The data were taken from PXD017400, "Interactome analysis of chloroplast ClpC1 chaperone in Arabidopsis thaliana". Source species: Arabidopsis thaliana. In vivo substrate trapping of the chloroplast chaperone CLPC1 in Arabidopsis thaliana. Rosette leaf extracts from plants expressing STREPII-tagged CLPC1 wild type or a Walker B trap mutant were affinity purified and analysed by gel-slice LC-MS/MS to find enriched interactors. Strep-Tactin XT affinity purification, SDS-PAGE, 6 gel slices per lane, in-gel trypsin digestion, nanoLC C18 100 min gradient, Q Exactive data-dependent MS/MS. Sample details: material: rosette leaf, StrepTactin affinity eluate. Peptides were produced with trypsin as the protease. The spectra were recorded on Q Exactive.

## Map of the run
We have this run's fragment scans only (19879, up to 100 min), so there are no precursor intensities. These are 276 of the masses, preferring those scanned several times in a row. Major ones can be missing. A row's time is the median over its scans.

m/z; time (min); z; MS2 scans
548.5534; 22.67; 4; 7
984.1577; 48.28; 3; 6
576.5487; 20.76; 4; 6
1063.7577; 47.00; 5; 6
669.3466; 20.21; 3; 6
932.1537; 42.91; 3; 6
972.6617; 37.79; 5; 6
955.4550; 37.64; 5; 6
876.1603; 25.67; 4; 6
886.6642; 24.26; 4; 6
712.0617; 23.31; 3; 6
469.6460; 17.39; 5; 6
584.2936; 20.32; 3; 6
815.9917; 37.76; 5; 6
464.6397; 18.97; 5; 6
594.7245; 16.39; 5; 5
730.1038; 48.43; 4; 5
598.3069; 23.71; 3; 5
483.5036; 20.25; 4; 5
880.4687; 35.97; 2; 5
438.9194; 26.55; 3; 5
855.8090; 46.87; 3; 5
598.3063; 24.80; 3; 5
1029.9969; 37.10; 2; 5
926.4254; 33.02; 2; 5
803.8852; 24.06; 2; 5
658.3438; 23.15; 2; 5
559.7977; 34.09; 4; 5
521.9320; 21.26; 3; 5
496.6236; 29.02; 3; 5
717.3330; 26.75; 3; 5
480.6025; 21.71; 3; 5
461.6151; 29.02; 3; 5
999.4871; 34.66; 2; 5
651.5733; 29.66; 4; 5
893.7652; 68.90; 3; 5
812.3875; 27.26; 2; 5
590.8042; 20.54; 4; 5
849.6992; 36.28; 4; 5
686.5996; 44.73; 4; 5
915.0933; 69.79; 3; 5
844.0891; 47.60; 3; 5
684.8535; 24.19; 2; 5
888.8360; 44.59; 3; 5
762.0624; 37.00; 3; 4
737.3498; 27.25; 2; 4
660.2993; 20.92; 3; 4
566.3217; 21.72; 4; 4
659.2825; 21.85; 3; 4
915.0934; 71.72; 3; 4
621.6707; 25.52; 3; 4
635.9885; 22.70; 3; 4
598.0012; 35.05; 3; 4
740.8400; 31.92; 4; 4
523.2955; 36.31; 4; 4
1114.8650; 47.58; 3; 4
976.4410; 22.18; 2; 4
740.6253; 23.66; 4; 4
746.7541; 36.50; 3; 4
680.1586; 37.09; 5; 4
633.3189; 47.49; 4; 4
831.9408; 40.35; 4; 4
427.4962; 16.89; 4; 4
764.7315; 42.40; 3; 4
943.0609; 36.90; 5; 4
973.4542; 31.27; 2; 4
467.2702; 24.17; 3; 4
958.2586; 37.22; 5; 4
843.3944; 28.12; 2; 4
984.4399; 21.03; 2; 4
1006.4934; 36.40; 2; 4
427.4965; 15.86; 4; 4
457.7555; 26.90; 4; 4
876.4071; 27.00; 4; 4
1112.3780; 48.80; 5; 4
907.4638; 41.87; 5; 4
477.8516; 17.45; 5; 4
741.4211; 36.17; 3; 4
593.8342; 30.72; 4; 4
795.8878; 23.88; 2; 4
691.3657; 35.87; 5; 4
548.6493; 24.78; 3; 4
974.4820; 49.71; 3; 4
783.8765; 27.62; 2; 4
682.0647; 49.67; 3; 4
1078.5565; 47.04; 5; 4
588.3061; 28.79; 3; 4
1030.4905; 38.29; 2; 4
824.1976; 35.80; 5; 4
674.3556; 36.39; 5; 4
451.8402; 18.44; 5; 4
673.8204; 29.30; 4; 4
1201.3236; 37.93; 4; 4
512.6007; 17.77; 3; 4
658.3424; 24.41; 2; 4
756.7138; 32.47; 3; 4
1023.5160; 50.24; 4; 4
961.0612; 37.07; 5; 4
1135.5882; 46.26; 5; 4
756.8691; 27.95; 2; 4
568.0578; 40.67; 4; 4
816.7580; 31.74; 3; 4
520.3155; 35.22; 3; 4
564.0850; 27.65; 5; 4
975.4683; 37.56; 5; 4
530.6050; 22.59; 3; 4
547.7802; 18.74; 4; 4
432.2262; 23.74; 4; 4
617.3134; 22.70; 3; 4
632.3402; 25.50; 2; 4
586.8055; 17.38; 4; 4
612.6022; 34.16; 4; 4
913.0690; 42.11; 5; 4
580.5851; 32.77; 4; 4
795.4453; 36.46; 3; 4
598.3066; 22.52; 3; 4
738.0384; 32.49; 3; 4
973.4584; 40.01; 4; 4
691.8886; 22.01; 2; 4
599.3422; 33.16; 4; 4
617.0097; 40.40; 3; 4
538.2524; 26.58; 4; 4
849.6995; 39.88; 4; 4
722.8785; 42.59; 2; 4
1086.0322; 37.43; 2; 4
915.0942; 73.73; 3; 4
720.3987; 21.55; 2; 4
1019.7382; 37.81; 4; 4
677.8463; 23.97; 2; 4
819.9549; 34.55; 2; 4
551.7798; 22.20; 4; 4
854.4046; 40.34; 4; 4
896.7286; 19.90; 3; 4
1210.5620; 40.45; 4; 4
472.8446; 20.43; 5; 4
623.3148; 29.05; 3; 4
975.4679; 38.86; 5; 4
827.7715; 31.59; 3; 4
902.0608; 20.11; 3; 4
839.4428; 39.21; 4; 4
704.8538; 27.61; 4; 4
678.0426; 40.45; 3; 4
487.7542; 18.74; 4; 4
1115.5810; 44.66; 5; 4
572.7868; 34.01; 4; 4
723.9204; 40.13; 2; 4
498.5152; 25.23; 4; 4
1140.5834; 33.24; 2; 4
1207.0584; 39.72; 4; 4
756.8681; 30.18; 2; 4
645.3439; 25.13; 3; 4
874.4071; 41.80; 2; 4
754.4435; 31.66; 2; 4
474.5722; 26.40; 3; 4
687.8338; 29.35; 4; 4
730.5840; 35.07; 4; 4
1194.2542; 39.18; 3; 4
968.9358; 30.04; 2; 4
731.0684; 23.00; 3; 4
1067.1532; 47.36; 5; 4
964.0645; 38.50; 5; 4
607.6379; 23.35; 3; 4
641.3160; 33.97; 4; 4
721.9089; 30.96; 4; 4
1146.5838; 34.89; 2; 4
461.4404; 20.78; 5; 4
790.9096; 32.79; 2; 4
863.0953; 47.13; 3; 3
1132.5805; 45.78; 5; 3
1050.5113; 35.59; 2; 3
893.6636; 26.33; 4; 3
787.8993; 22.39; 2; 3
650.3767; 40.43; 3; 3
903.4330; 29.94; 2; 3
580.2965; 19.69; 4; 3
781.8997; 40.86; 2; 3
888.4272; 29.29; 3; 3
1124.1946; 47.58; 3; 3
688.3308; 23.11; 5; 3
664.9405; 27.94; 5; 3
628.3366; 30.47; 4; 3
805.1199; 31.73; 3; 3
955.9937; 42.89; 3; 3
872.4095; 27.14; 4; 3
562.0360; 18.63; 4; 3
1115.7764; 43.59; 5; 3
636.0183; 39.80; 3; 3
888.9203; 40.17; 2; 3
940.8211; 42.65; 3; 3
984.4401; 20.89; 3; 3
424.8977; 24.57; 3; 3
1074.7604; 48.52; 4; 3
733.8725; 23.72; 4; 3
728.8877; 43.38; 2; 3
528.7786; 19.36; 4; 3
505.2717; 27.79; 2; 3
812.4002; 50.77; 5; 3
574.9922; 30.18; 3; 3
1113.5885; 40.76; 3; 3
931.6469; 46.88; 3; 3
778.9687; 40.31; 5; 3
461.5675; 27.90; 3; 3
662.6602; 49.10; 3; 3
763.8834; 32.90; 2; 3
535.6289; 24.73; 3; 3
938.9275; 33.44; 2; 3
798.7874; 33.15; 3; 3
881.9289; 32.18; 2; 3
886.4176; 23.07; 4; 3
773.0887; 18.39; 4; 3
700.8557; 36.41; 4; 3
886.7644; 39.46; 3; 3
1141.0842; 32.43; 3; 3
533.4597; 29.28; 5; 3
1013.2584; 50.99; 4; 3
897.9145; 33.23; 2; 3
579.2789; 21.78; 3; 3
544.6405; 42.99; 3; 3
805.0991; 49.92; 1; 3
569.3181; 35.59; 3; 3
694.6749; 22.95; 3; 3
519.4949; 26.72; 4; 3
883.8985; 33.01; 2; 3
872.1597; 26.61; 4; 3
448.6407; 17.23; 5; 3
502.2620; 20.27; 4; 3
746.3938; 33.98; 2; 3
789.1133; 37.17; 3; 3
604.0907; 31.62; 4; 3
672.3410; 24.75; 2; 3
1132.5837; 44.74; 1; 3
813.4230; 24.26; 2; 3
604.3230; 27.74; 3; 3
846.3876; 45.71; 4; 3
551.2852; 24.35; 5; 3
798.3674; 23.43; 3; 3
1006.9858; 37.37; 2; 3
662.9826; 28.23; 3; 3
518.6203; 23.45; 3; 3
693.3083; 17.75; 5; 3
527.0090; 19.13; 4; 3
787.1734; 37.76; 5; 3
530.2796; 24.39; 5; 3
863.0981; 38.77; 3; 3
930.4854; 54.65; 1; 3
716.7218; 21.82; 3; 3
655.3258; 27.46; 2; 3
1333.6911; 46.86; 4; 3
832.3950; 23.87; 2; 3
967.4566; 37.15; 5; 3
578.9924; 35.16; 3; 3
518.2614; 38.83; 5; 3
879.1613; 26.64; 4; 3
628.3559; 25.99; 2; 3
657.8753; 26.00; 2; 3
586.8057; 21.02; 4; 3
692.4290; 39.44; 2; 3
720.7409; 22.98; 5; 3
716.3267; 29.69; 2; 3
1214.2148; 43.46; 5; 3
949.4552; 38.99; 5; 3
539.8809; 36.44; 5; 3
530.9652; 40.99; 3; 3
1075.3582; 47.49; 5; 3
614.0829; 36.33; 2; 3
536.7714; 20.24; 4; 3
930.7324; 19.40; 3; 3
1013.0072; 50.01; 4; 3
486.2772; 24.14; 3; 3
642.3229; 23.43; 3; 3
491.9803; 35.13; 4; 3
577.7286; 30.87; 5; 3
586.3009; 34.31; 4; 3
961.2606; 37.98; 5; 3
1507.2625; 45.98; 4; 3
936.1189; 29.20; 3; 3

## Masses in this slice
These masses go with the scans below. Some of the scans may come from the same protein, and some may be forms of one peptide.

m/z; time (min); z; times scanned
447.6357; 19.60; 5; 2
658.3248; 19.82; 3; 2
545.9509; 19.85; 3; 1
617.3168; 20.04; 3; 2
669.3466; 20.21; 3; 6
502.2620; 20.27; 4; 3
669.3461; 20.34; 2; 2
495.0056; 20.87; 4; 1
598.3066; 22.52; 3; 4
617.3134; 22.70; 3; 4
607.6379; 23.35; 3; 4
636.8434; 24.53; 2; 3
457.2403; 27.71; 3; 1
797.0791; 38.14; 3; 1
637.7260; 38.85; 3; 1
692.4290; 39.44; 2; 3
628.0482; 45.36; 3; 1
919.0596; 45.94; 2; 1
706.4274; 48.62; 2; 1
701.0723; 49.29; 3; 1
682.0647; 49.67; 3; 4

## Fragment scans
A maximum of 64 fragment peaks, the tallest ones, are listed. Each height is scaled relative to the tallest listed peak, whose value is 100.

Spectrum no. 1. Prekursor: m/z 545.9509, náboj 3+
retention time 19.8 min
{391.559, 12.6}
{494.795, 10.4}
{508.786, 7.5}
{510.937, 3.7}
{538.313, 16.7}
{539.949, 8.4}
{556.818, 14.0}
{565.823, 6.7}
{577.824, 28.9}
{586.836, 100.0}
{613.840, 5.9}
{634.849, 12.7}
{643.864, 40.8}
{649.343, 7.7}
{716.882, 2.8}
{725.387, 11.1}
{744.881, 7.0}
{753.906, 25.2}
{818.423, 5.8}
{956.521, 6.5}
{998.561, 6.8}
Candidate sequences:
1) EGYNPSYGARPLRR, 0.90
From: Chaperone protein ClpC1, chloroplastic (CLPC1, Q9FI56)
Peak identities: {"y8++": 494.795, "y9++": 538.313, "precursor-H2O+++": 539.949, "y10-H2O++": 577.824, "y10++": 586.836, "y11-H2O++": 634.849, "y11++": 643.864, "y12-NH3++": 716.882, "y12++": 725.387, "y13-H2O++": 744.881, "y13++": 753.906, "precursor++": 818.423}

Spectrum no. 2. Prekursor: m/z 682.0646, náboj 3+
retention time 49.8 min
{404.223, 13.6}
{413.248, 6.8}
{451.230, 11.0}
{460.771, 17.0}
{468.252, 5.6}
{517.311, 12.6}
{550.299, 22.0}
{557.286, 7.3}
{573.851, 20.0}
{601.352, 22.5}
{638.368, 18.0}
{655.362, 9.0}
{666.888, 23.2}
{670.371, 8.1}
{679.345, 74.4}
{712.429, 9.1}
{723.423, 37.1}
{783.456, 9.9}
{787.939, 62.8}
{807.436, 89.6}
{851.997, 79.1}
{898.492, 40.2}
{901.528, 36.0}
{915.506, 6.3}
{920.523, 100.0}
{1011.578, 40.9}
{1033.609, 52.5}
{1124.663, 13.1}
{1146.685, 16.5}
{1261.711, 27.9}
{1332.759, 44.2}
Candidate sequences:
1) LEVKEIADILLKEVFER, 0.99
From: Chaperone protein ClpC1, chloroplastic (CLPC1, Q9FI56)
Peak identities: {"y6++": 404.223, "y3": 451.230, "y7++": 460.771, "y8++": 517.311, "y4": 550.299, "y9++": 573.851, "y15+++": 601.352, "y11++": 666.888, "y5": 679.345, "b6": 712.429, "y12++": 723.423, "b7": 783.456, "y13++": 787.939, "y6": 807.436, "y14++": 851.997, "b8": 898.492, "y15++": 901.528, "y7": 920.523, "b9": 1011.578, "y8": 1033.609, "b10": 1124.663, "y9": 1146.685, "y10": 1261.711, "y11": 1332.759}

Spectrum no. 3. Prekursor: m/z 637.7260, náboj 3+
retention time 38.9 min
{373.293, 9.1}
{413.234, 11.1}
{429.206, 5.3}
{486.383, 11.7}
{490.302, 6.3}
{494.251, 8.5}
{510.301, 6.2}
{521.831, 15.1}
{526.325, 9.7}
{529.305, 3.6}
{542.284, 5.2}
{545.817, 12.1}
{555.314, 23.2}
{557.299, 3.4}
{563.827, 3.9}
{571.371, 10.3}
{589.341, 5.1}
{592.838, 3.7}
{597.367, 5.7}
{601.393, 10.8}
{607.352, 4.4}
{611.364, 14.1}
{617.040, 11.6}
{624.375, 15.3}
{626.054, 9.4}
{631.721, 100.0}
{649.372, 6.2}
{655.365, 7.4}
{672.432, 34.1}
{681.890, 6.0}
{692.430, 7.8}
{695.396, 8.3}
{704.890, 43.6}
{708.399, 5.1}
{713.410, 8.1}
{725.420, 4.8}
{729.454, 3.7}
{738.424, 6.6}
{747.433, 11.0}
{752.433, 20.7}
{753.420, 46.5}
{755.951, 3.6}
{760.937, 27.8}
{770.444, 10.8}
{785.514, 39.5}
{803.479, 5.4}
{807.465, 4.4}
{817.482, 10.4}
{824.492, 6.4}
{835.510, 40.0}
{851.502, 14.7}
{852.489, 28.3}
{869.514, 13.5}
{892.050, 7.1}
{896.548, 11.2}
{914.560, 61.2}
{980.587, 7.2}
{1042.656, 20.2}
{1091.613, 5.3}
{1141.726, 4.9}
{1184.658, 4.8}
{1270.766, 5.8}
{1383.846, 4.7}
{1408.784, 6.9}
Candidate sequences:
1) QLTK(cam)LEVKEIADILLK, 0.75
2) other, 0.25
From: Chaperone protein ClpC1, chloroplastic (CLPC1, Q9FI56), if the peptide is right
Peak identities: {"b8-H2O++": 490.302, "b4-H2O": 510.301, "y9++": 521.831, "b9-NH3++": 555.314, "b9++": 563.827, "y10++": 571.371, "y5": 601.393, "b10-H2O++": 611.364, "b5-NH3": 624.375, "precursor-H2O+++": 631.721, "y6": 672.432, "y12++": 692.430, "b12-NH3++": 704.890, "b12++": 713.410, "b6-H2O": 752.433, "b6-NH3": 753.420, "b13-H2O++": 760.937, "b6": 770.444, "y7": 785.514, "b14-H2O++": 817.482, "y14++": 835.510, "b7-H2O": 851.502, "b7-NH3": 852.489, "b7": 869.514, "y15++": 892.050, "y8-H2O": 896.548, "y8": 914.560, "b8-NH3": 980.587, "y9": 1042.656, "y10": 1141.726, "y11": 1270.766, "y12": 1383.846, "b12-NH3": 1408.784}

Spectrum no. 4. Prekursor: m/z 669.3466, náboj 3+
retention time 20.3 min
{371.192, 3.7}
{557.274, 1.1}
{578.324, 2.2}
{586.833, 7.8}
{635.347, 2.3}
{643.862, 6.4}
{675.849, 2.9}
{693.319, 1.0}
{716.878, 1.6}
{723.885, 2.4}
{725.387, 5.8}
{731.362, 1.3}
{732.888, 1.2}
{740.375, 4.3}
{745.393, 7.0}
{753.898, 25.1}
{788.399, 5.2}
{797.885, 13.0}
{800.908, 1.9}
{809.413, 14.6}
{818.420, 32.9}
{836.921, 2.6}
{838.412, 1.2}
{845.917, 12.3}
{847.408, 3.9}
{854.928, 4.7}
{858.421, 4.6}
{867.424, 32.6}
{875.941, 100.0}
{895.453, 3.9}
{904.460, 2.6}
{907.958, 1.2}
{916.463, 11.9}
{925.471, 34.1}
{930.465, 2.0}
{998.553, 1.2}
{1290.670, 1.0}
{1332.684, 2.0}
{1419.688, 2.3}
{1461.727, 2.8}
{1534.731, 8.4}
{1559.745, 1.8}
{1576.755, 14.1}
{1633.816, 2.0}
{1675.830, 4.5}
Compared with scan 1, the neutral mass is about 370.19 Da heavier. Shared peaks include that scan's y10++, y11++, y12++ and y13++.
Candidate sequences:
1) (cam)-VVDEGYNPSYGARPLRR, 0.85
2) other, 0.15
From: Chaperone protein ClpC1, chloroplastic (CLPC1, Q9FI56)
Peak identities: {"b3": 371.192, "y10-NH3++": 578.324, "y10++": 586.833, "y11-NH3++": 635.347, "y11++": 643.862, "y12-NH3++": 716.878, "y12++": 725.387, "y13-NH3++": 745.393, "y13++": 753.898, "y14-H2O++": 809.413, "y14++": 818.420, "b15++": 838.412, "y15-NH3++": 867.424, "y15++": 875.941, "b16-NH3++": 907.958, "b16++": 916.463, "y16++": 925.471, "b15": 1675.830}

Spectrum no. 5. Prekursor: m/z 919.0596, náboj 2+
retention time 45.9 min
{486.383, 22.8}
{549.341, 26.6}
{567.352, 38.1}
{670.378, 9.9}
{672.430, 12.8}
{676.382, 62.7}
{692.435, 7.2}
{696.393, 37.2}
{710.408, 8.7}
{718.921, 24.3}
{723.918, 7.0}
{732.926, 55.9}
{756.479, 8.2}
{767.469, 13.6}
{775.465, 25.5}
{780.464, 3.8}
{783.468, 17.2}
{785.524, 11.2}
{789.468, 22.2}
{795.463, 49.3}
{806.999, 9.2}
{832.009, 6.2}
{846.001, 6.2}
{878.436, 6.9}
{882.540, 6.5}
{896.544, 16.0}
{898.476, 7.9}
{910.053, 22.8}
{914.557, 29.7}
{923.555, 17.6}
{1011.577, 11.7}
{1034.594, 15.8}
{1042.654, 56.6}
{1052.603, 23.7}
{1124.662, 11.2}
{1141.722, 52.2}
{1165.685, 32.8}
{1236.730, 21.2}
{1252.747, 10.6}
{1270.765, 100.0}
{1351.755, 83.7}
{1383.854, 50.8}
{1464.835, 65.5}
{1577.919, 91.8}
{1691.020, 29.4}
Candidate sequences:
1) (pyro)-QLTKLEVKEIADILLK, 0.99
From: Chaperone protein ClpC1, chloroplastic (CLPC1, Q9FI56)
Peak identities: {"b5-H2O": 549.341, "b5": 567.352, "y6": 672.430, "b12++": 676.382, "y12++": 692.435, "b6": 696.393, "b13-H2O++": 723.918, "b13++": 732.926, "y13++": 756.479, "a7": 767.469, "b14-H2O++": 780.464, "y7": 785.524, "b14++": 789.468, "b7": 795.463, "y14++": 806.999, "b15++": 846.001, "y8-H2O": 896.544, "precursor-H2O++": 910.053, "y8": 914.557, "b8": 923.555, "b9-H2O": 1034.594, "y9": 1042.654, "b9": 1052.603, "y10": 1141.722, "b10": 1165.685, "b11": 1236.730, "y11-H2O": 1252.747, "y11": 1270.765, "b12": 1351.755, "y12": 1383.854, "b13": 1464.835, "b14": 1577.919, "b15": 1691.020}

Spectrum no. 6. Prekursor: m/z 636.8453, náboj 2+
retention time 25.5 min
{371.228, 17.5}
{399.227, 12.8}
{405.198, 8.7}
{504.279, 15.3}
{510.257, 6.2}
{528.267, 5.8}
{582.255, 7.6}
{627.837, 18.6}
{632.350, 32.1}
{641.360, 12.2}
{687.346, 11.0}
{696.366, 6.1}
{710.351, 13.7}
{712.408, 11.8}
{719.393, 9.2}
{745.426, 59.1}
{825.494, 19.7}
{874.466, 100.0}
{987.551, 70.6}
Candidate sequences:
1) K(fo)EIELQVTER, 0.60
2) (fo)-KEIELQVTER, 0.25
Same sequence; the site is what is uncertain.
From: Chaperone protein ClpC1, chloroplastic (CLPC1, Q9FI56) (or a close relative)
Peak identities for the first candidate: {"a3": 371.228, "b3": 399.227, "y4": 504.279, "b4-H2O": 510.257, "b4": 528.267, "precursor-H2O++": 627.837, "b5": 641.360, "y6": 745.426, "y7": 874.466, "y8": 987.551}

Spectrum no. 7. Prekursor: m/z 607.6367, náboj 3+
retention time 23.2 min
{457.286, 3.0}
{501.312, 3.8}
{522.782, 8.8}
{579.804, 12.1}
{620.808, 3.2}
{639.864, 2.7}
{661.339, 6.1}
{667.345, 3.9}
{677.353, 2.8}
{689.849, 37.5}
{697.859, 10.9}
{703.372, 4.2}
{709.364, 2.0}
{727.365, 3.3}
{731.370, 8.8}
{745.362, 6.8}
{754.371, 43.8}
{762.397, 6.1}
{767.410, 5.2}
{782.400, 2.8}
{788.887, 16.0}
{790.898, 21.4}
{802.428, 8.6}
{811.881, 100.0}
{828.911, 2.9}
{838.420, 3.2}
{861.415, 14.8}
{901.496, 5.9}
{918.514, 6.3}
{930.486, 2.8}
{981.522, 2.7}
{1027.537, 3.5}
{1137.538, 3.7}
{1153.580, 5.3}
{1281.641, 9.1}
Candidate sequences:
1) VVDEGYNPS(fo)YGARPLR, 0.35
2) other, 0.65
From: Chaperone protein ClpC1, chloroplastic (CLPC1, Q9FI56), if the peptide is right
Peak identities: {"y9++": 522.782, "y10++": 579.804, "y11++": 661.339, "y12++": 689.849, "y13-H2O++": 745.362, "y13++": 754.371, "y14++": 811.881, "y15++": 861.415, "y8-NH3": 930.486, "y9-NH3": 1027.537}

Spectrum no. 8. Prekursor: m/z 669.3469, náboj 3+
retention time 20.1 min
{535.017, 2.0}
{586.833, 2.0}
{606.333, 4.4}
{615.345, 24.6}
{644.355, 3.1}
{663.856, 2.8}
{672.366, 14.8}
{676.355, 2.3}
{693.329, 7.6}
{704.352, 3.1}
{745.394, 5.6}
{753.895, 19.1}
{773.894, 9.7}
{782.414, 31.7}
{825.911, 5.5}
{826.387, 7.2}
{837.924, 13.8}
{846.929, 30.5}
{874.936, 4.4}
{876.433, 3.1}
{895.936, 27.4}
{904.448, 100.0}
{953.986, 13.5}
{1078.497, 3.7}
Candidate sequences: unknown

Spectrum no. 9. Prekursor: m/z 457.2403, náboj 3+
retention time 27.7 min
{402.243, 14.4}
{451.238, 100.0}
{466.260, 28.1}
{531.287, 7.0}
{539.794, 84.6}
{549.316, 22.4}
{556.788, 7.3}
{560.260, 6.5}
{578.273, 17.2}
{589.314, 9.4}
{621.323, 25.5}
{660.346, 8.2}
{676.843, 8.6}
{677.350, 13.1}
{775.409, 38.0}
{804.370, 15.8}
Candidate sequences:
1) QYFRPEFLNR, 0.99
From: Chaperone protein ClpC1, chloroplastic (CLPC1, Q9FI56) (or a close relative)
Peak identities: {"y3": 402.243, "precursor-H2O+++": 451.238, "y7++": 466.260, "y8-NH3++": 531.287, "y8++": 539.794, "y4": 549.316, "b4-NH3": 578.273, "y9++": 621.323, "y5-H2O": 660.346, "y6": 775.409, "b6-NH3": 804.370}

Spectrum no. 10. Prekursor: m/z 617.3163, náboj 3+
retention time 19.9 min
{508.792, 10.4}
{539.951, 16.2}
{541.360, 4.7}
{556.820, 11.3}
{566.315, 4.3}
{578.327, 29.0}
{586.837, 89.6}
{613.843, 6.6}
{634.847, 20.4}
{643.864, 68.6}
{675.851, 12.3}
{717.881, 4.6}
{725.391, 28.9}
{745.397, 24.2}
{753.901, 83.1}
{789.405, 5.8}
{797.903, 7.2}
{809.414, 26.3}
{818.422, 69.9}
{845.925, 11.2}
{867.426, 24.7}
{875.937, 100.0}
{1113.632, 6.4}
Against scan 4, this peptide measures about 156.09 Da lighter. Shared peaks include scan 4's y10++, y11++, y12++, y13++, y14++ and y15++.
Candidate sequences:
1) VDEGYNPSYGARPLRR, 0.90
From: Chaperone protein ClpC1, chloroplastic (CLPC1, Q9FI56)
Peak identities: {"y4": 541.360, "y10-NH3++": 578.327, "y10++": 586.837, "y11-H2O++": 634.847, "y11++": 643.864, "y12++": 725.391, "y13++": 753.901, "y14-H2O++": 809.414, "y14++": 818.422, "y15-NH3++": 867.426, "y15++": 875.937}

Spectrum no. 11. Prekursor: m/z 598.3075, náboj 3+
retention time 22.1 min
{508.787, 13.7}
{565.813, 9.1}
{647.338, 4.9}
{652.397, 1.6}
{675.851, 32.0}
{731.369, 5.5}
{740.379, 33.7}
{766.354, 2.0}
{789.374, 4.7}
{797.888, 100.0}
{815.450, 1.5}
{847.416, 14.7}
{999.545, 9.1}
Candidate sequences:
1) VVDEGYNPSYGARPLR, 0.90
From: Chaperone protein ClpC1, chloroplastic (CLPC1, Q9FI56)
Peak identities: {"y9++": 508.787, "y10++": 565.813, "y11++": 647.338, "y6-NH3": 652.397, "y12++": 675.851, "y13-H2O++": 731.369, "y13++": 740.379, "y14-NH3++": 789.374, "y14++": 797.888, "y7-NH3": 815.450, "y15++": 847.416, "y9-NH3": 999.545}

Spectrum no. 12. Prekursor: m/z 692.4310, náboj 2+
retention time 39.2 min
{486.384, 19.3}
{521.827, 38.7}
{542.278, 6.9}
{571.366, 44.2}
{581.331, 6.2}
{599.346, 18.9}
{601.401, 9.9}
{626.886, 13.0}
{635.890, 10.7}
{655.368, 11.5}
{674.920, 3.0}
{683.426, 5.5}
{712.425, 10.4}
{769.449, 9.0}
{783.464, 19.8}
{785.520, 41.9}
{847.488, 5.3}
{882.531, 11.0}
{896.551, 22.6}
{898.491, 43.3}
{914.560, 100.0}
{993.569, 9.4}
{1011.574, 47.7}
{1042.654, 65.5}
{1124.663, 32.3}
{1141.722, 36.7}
Against scan 2, this peptide measures about 660.32 Da lighter. Shared peaks include that scan's b6, b7, b8, b9 and b10. Shifted by that mass, divided by the ion's charge: that scan's y10 to 601.401 (y5 here), y14++ to 521.827 (y9++ here), y15++ to 571.366 (y10++ here).
Candidate sequences:
1) LEVKEIADILLK, 0.99
From: Chaperone protein ClpC1, chloroplastic (CLPC1, Q9FI56)
Peak identities: {"y9++": 521.827, "y10++": 571.366, "b5-H2O": 581.331, "b5": 599.346, "y5": 601.401, "y11-H2O++": 626.886, "y11++": 635.890, "precursor-H2O++": 683.426, "b6": 712.425, "b7": 783.464, "y7": 785.520, "y8-H2O": 896.551, "b8": 898.491, "y8": 914.560, "b9-H2O": 993.569, "b9": 1011.574, "y9": 1042.654, "b10": 1124.663, "y10": 1141.722}

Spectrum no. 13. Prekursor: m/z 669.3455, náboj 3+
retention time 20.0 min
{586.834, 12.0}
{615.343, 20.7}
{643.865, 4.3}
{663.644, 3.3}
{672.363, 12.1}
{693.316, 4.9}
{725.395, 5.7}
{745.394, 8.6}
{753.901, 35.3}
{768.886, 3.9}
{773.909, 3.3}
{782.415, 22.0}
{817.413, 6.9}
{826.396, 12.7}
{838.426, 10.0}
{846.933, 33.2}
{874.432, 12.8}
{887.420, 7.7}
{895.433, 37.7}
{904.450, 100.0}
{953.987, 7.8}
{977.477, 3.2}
Candidate sequences: not identified

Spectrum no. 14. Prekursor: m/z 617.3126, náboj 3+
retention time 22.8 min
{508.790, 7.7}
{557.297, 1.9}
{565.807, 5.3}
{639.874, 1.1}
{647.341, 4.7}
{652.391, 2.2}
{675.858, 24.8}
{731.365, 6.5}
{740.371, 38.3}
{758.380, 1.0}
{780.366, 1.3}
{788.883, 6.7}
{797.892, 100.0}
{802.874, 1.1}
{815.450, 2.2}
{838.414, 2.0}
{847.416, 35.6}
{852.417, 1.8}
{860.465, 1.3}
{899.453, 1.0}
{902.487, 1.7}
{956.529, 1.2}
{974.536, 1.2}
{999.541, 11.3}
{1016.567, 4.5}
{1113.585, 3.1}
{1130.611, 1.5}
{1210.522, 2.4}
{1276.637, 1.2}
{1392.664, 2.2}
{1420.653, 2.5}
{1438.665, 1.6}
Candidate sequences: no peptide assigned

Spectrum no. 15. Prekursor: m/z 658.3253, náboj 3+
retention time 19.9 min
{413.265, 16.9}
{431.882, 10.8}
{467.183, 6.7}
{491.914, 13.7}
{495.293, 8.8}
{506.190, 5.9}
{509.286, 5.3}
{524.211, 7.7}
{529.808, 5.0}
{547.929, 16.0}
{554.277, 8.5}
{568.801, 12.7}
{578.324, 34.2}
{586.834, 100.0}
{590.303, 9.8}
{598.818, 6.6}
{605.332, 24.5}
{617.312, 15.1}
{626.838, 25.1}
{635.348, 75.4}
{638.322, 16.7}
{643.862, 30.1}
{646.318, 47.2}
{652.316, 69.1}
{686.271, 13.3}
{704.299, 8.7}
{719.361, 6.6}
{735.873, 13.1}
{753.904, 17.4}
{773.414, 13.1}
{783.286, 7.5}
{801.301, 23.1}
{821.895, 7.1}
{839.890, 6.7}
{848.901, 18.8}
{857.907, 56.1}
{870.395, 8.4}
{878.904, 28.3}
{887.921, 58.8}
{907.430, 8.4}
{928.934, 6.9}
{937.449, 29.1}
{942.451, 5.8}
Candidate sequences:
1) VVDEGYNPSYGARPLRR and an aluminium ion in place of three protons (+23.958 Da), position not fixed by the fragments, 0.40
2) other, 0.60
From: Chaperone protein ClpC1, chloroplastic (CLPC1, Q9FI56), if the peptide is right
Peak identities: {"y7++": 413.265, "b5-H2O": 506.190, "y9-NH3++": 529.808, "y10-NH3++": 578.324, "y10++": 586.834, "y11-NH3++": 635.348, "y11++": 643.862, "precursor-H2O+++": 652.316, "y13++": 753.904, "b7-H2O": 783.286, "b7": 801.301, "y15-H2O++": 878.904, "y15++": 887.921, "y16-NH3++": 928.934, "y16++": 937.449}

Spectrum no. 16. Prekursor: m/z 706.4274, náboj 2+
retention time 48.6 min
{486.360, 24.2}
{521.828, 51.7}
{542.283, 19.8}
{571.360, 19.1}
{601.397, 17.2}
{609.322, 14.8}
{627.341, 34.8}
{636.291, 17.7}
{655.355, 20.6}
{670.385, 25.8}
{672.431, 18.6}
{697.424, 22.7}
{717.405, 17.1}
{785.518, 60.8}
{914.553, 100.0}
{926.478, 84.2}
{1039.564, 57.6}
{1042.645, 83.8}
Compared with scan 12, this peptide measures about 27.99 Da heavier. Shared peaks include that scan's y5, y7, y8, y9, y9++ and y10++. Moved by the same mass: scan 12's b5 to 627.341, b8 to 926.478, b9 to 1039.564.
Candidate sequences:
1) (fo)-LEVKEIADILLK, 0.90
From: Chaperone protein ClpC1, chloroplastic (CLPC1, Q9FI56)
Peak identities: {"y4": 486.360, "y9++": 521.828, "y10++": 571.360, "y5": 601.397, "b5-H2O": 609.322, "b5": 627.341, "y6": 672.431, "precursor-H2O++": 697.424, "y7": 785.518, "y8": 914.553, "b8": 926.478, "b9": 1039.564, "y9": 1042.645}

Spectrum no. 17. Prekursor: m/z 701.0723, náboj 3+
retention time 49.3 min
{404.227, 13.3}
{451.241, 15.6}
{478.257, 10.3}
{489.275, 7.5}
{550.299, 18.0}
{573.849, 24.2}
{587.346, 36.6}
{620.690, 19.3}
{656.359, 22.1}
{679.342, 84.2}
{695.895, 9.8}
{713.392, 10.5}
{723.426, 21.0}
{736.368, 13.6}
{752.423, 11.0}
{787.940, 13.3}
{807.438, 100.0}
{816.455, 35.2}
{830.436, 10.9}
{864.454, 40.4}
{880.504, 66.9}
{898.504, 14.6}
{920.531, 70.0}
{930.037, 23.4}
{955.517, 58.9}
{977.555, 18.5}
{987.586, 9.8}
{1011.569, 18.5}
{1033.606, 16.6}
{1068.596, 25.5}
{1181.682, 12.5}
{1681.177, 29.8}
Candidate sequences:
1) LEVK(cam)EIADILLKEVFER, 0.45
2) LEVKE(cam)IADILLKEVFER, 0.30
3) other, 0.25
Same sequence; the site is what is uncertain.
From: Chaperone protein ClpC1, chloroplastic (CLPC1, Q9FI56), if the peptide is right
Peak identities for the first candidate: {"y6++": 404.227, "b8++": 478.257, "y4": 550.299, "y9++": 573.849, "b5": 656.359, "y5": 679.342, "y12++": 723.426, "b6-NH3": 752.423, "y13++": 787.940, "y6": 807.438, "y14++": 880.504, "y7": 920.531, "y15++": 930.037, "b8": 955.517, "y8": 1033.606, "b9": 1068.596, "b10": 1181.682}

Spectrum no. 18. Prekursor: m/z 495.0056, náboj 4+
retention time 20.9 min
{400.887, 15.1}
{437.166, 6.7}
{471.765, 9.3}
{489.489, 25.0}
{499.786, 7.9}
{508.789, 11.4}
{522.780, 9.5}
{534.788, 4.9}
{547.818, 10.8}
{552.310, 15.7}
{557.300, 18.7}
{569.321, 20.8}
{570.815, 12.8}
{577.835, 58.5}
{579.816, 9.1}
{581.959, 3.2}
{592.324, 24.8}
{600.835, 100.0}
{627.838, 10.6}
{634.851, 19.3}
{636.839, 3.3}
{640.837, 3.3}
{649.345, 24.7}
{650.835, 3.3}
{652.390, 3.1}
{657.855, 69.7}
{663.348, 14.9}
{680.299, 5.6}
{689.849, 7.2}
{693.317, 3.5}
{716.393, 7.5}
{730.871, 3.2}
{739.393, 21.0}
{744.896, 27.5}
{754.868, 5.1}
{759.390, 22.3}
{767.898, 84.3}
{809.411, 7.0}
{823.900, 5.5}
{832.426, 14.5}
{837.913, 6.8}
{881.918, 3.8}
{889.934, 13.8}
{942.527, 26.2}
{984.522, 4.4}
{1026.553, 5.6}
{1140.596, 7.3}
Candidate sequences:
1) VVDEGYNPS(fo)YGARPLRR, 0.35
2) other, 0.65
From: Chaperone protein ClpC1, chloroplastic (CLPC1, Q9FI56), if the peptide is right
Peak identities: {"y10+++": 400.887, "y9++": 552.310, "y10-NH3++": 592.324, "y10++": 600.835, "y11-NH3++": 649.345, "y11++": 657.855, "y12-NH3++": 730.871, "y12++": 739.393, "y13-NH3++": 759.390, "y13++": 767.898, "b15++": 823.900, "y14++": 832.426, "y15++": 889.934}

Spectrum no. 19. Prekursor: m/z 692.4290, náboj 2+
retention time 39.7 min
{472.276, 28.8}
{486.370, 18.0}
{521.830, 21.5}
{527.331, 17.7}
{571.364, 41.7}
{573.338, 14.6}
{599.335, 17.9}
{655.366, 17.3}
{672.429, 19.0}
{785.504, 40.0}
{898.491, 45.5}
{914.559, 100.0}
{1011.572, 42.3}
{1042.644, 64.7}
The same precursor as scan 12. Recurring here: scan 12's b5, b8, b9, y7, y8, y9, y9++ and y10++.
Candidate sequences:
1) LEVKEIADILLK, 0.99
From: Chaperone protein ClpC1, chloroplastic (CLPC1, Q9FI56)
Peak identities: {"y4": 486.370, "y9++": 521.830, "y10++": 571.364, "b5": 599.335, "y6": 672.429, "y7": 785.504, "b8": 898.491, "y8": 914.559, "b9": 1011.572, "y9": 1042.644}

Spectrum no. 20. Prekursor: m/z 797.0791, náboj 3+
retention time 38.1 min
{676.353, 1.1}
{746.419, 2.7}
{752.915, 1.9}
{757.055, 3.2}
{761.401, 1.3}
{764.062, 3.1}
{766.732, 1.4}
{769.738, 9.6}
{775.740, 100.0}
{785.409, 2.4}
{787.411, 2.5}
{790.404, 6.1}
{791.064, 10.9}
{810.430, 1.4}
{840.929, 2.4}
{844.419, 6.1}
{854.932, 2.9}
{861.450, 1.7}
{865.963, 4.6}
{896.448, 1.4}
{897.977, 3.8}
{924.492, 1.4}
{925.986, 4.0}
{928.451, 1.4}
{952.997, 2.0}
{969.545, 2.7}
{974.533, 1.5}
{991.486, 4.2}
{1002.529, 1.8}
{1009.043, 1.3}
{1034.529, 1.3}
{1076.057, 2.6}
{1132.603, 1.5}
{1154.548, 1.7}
Candidate sequences:
1) QYFRPEFLNRLDEM(ox)IVFR, 0.90
From: Chaperone protein ClpC1, chloroplastic (CLPC1, Q9FI56) (or a close relative)
Peak identities: {"b10++": 676.353, "b12++": 790.404, "y6": 810.430, "y13-NH3++": 840.929, "b13++": 854.932, "y7-CH4SO": 861.450, "y14++": 897.977, "b14++": 928.451, "y8-CH4SO": 974.533, "b16++": 1034.529}

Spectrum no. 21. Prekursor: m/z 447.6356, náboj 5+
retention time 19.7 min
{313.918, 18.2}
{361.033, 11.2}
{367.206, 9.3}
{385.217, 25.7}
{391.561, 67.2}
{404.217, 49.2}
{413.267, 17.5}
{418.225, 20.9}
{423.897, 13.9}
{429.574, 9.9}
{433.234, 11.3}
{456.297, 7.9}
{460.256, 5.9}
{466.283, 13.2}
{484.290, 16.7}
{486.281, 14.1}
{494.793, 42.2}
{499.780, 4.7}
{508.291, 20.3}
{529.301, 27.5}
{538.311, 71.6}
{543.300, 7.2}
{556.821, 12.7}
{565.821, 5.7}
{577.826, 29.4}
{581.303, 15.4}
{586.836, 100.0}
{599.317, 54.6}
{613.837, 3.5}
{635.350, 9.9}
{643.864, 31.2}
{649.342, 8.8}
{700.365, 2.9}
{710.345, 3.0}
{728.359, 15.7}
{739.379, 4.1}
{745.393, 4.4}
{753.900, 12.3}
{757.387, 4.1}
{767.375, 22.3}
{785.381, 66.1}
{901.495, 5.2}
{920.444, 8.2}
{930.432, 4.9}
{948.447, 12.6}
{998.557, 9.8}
Relative to scan 4, the neutral mass is about 228.12 Da heavier. Shared peaks include that scan's y10++, y11++ and y13++. Moved by the same mass: that scan's b3 to 599.317 (b5 here).
Candidate sequences:
1) ERVVDEGYNPSYGARPLRR, 0.99
From: Chaperone protein ClpC1, chloroplastic (CLPC1, Q9FI56)
Peak identities: {"b3-H2O": 367.206, "b3": 385.217, "y10+++": 391.561, "y7++": 413.267, "y11+++": 429.574, "a4": 456.297, "b4-H2O": 466.283, "b4": 484.290, "y8-NH3++": 486.281, "y8++": 494.793, "y9-H2O++": 529.301, "y9++": 538.311, "y10-H2O++": 577.826, "b5-H2O": 581.303, "y10++": 586.836, "b5": 599.317, "y11-NH3++": 635.350, "y11++": 643.864, "a6": 700.365, "b6-H2O": 710.345, "b6": 728.359, "y13-NH3++": 745.393, "y13++": 753.900, "a7": 757.387, "b7-H2O": 767.375, "b7": 785.381, "a8": 920.444, "b8-H2O": 930.432, "b8": 948.447}

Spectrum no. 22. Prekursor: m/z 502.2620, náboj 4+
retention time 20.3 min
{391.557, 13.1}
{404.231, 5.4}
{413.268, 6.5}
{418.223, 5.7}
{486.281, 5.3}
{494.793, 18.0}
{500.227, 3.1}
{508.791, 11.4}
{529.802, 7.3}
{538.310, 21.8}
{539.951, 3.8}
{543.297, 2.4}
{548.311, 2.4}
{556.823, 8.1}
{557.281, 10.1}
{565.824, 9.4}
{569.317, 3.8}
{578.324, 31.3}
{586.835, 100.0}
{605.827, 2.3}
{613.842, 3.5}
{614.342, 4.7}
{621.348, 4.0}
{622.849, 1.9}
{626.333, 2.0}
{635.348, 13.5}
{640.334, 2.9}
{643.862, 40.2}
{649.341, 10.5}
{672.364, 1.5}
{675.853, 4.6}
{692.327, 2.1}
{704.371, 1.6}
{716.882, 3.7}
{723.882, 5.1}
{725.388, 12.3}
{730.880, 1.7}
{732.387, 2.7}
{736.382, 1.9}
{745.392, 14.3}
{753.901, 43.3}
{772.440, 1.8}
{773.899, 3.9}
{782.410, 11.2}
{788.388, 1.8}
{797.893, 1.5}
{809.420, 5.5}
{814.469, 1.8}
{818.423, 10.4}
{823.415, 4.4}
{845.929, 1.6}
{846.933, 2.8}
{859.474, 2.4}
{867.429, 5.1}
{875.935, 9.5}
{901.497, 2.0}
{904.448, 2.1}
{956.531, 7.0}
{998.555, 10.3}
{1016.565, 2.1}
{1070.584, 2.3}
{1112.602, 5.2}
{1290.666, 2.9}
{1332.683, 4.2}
Same neutral mass as scan 4, at another charge and at about the same time. Recurring here: scan 4's y10++, y11++, y12++, y13++, y14++ and y15++.
Candidate sequences:
1) (cam)-VVDEGYNPSYGARPLRR, 0.55
2) VVD(cam)EGYNPSYGARPLRR, 0.10
3) VVDE(cam)GYNPSYGARPLRR, 0.10
4) other, 0.25
Same sequence; the site is what is uncertain.
From: Chaperone protein ClpC1, chloroplastic (CLPC1, Q9FI56), if the peptide is right
Peak identities for the first candidate: {"y10+++": 391.557, "y7++": 413.268, "y8-NH3++": 486.281, "y8++": 494.793, "y9-NH3++": 529.802, "y9++": 538.310, "y10-NH3++": 578.324, "y10++": 586.835, "y11-NH3++": 635.348, "y11++": 643.862, "y12-NH3++": 716.882, "y12++": 725.388, "y13-NH3++": 745.392, "y13++": 753.901, "y14-H2O++": 809.420, "y14++": 818.423, "y15-NH3++": 867.429, "y15++": 875.935}

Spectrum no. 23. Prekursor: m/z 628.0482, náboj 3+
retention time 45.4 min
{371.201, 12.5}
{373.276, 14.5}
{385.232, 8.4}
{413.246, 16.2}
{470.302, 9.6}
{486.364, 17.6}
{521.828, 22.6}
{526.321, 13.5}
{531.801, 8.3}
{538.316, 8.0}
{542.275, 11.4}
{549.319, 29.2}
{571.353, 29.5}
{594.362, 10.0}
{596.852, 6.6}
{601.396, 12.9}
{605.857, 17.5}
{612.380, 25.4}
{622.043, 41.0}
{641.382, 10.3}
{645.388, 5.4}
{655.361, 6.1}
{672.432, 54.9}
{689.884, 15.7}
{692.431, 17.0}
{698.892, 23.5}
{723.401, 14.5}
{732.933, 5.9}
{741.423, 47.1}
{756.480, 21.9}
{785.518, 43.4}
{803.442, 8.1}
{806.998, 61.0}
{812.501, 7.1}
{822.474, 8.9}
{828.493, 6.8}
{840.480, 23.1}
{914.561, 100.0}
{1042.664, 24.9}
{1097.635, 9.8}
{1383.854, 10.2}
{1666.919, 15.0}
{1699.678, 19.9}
Compared with scan 16, this peptide measures about 470.28 Da heavier. Shared peaks include scan 16's y4, y5, y6, y7, y8, y9, y9++ and y10++. Shifted by that mass: that scan's b5 to 1097.635 (b9 here).
Candidate sequences:
1) (fo)-QLTKLEVKEIADILLK, 0.90
From: Chaperone protein ClpC1, chloroplastic (CLPC1, Q9FI56)
Peak identities: {"b3": 371.201, "y3": 373.276, "KLEV internal": 470.302, "y4": 486.364, "y9++": 521.828, "b9++": 549.319, "y10++": 571.353, "b5-H2O": 594.362, "b10-H2O++": 596.852, "y5": 601.396, "b10++": 605.857, "b5": 612.380, "precursor-H2O+++": 622.043, "b11++": 641.382, "y6": 672.432, "b12-H2O++": 689.884, "y12++": 692.431, "b12++": 698.892, "b6-H2O": 723.401, "b6": 741.423, "y13++": 756.480, "y7": 785.518, "y14++": 806.998, "b7-H2O": 822.474, "b7": 840.480, "y8": 914.561, "y9": 1042.664, "b9": 1097.635, "y12": 1383.854}

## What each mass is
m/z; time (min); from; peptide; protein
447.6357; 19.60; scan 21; ERVVDEGYNPSYGARPLRR; CLPC1
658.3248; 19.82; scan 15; VVDEGYNPSYGARPLRR with an aluminium ion in place of three protons (+23.958 Da) (unlocalised) (only a guess); CLPC1, if the peptide is right
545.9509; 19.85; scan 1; EGYNPSYGARPLRR; CLPC1
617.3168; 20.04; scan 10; VDEGYNPSYGARPLRR; CLPC1
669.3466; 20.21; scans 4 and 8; (cam)-VVDEGYNPSYGARPLRR; CLPC1
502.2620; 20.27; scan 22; (cam)-VVDEGYNPSYGARPLRR (uncertain); CLPC1, if the peptide is right
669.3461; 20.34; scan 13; not assigned; -
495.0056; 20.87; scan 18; VVDEGYNPS(fo)YGARPLRR (only a guess); CLPC1, if the peptide is right
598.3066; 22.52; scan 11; VVDEGYNPSYGARPLR; CLPC1
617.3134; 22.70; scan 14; not assigned; -
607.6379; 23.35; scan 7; VVDEGYNPS(fo)YGARPLR (only a guess); CLPC1, if the peptide is right
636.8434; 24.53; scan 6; K(fo)EIELQVTER (site uncertain); CLPC1 (or a close relative)
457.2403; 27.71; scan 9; QYFRPEFLNR; CLPC1 (or a close relative)
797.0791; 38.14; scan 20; QYFRPEFLNRLDEM(ox)IVFR; CLPC1 (or a close relative)
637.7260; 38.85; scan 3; QLTK(cam)LEVKEIADILLK (uncertain); CLPC1, if the peptide is right
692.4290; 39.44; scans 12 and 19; LEVKEIADILLK; CLPC1
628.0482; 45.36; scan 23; (fo)-QLTKLEVKEIADILLK; CLPC1
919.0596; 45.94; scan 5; (pyro)-QLTKLEVKEIADILLK; CLPC1
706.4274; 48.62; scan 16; (fo)-LEVKEIADILLK; CLPC1
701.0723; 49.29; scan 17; LEVK(cam)EIADILLKEVFER (only a guess); CLPC1, if the peptide is right
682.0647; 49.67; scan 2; LEVKEIADILLKEVFER; CLPC1

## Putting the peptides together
- Scans 1, 2, 4, 5, 6, 9, 10, 11, 12, 16, 19, 20, 21 and 23: 11 peptides of Chaperone protein ClpC1, chloroplastic (CLPC1, Q9FI56). These scans cover residues 798-836, 840-849 and 852-870 of its 929 residues. 3 of the peptides could also come from a close relative. Scans 3, 7, 15, 17, 18 and 22 may belong here too.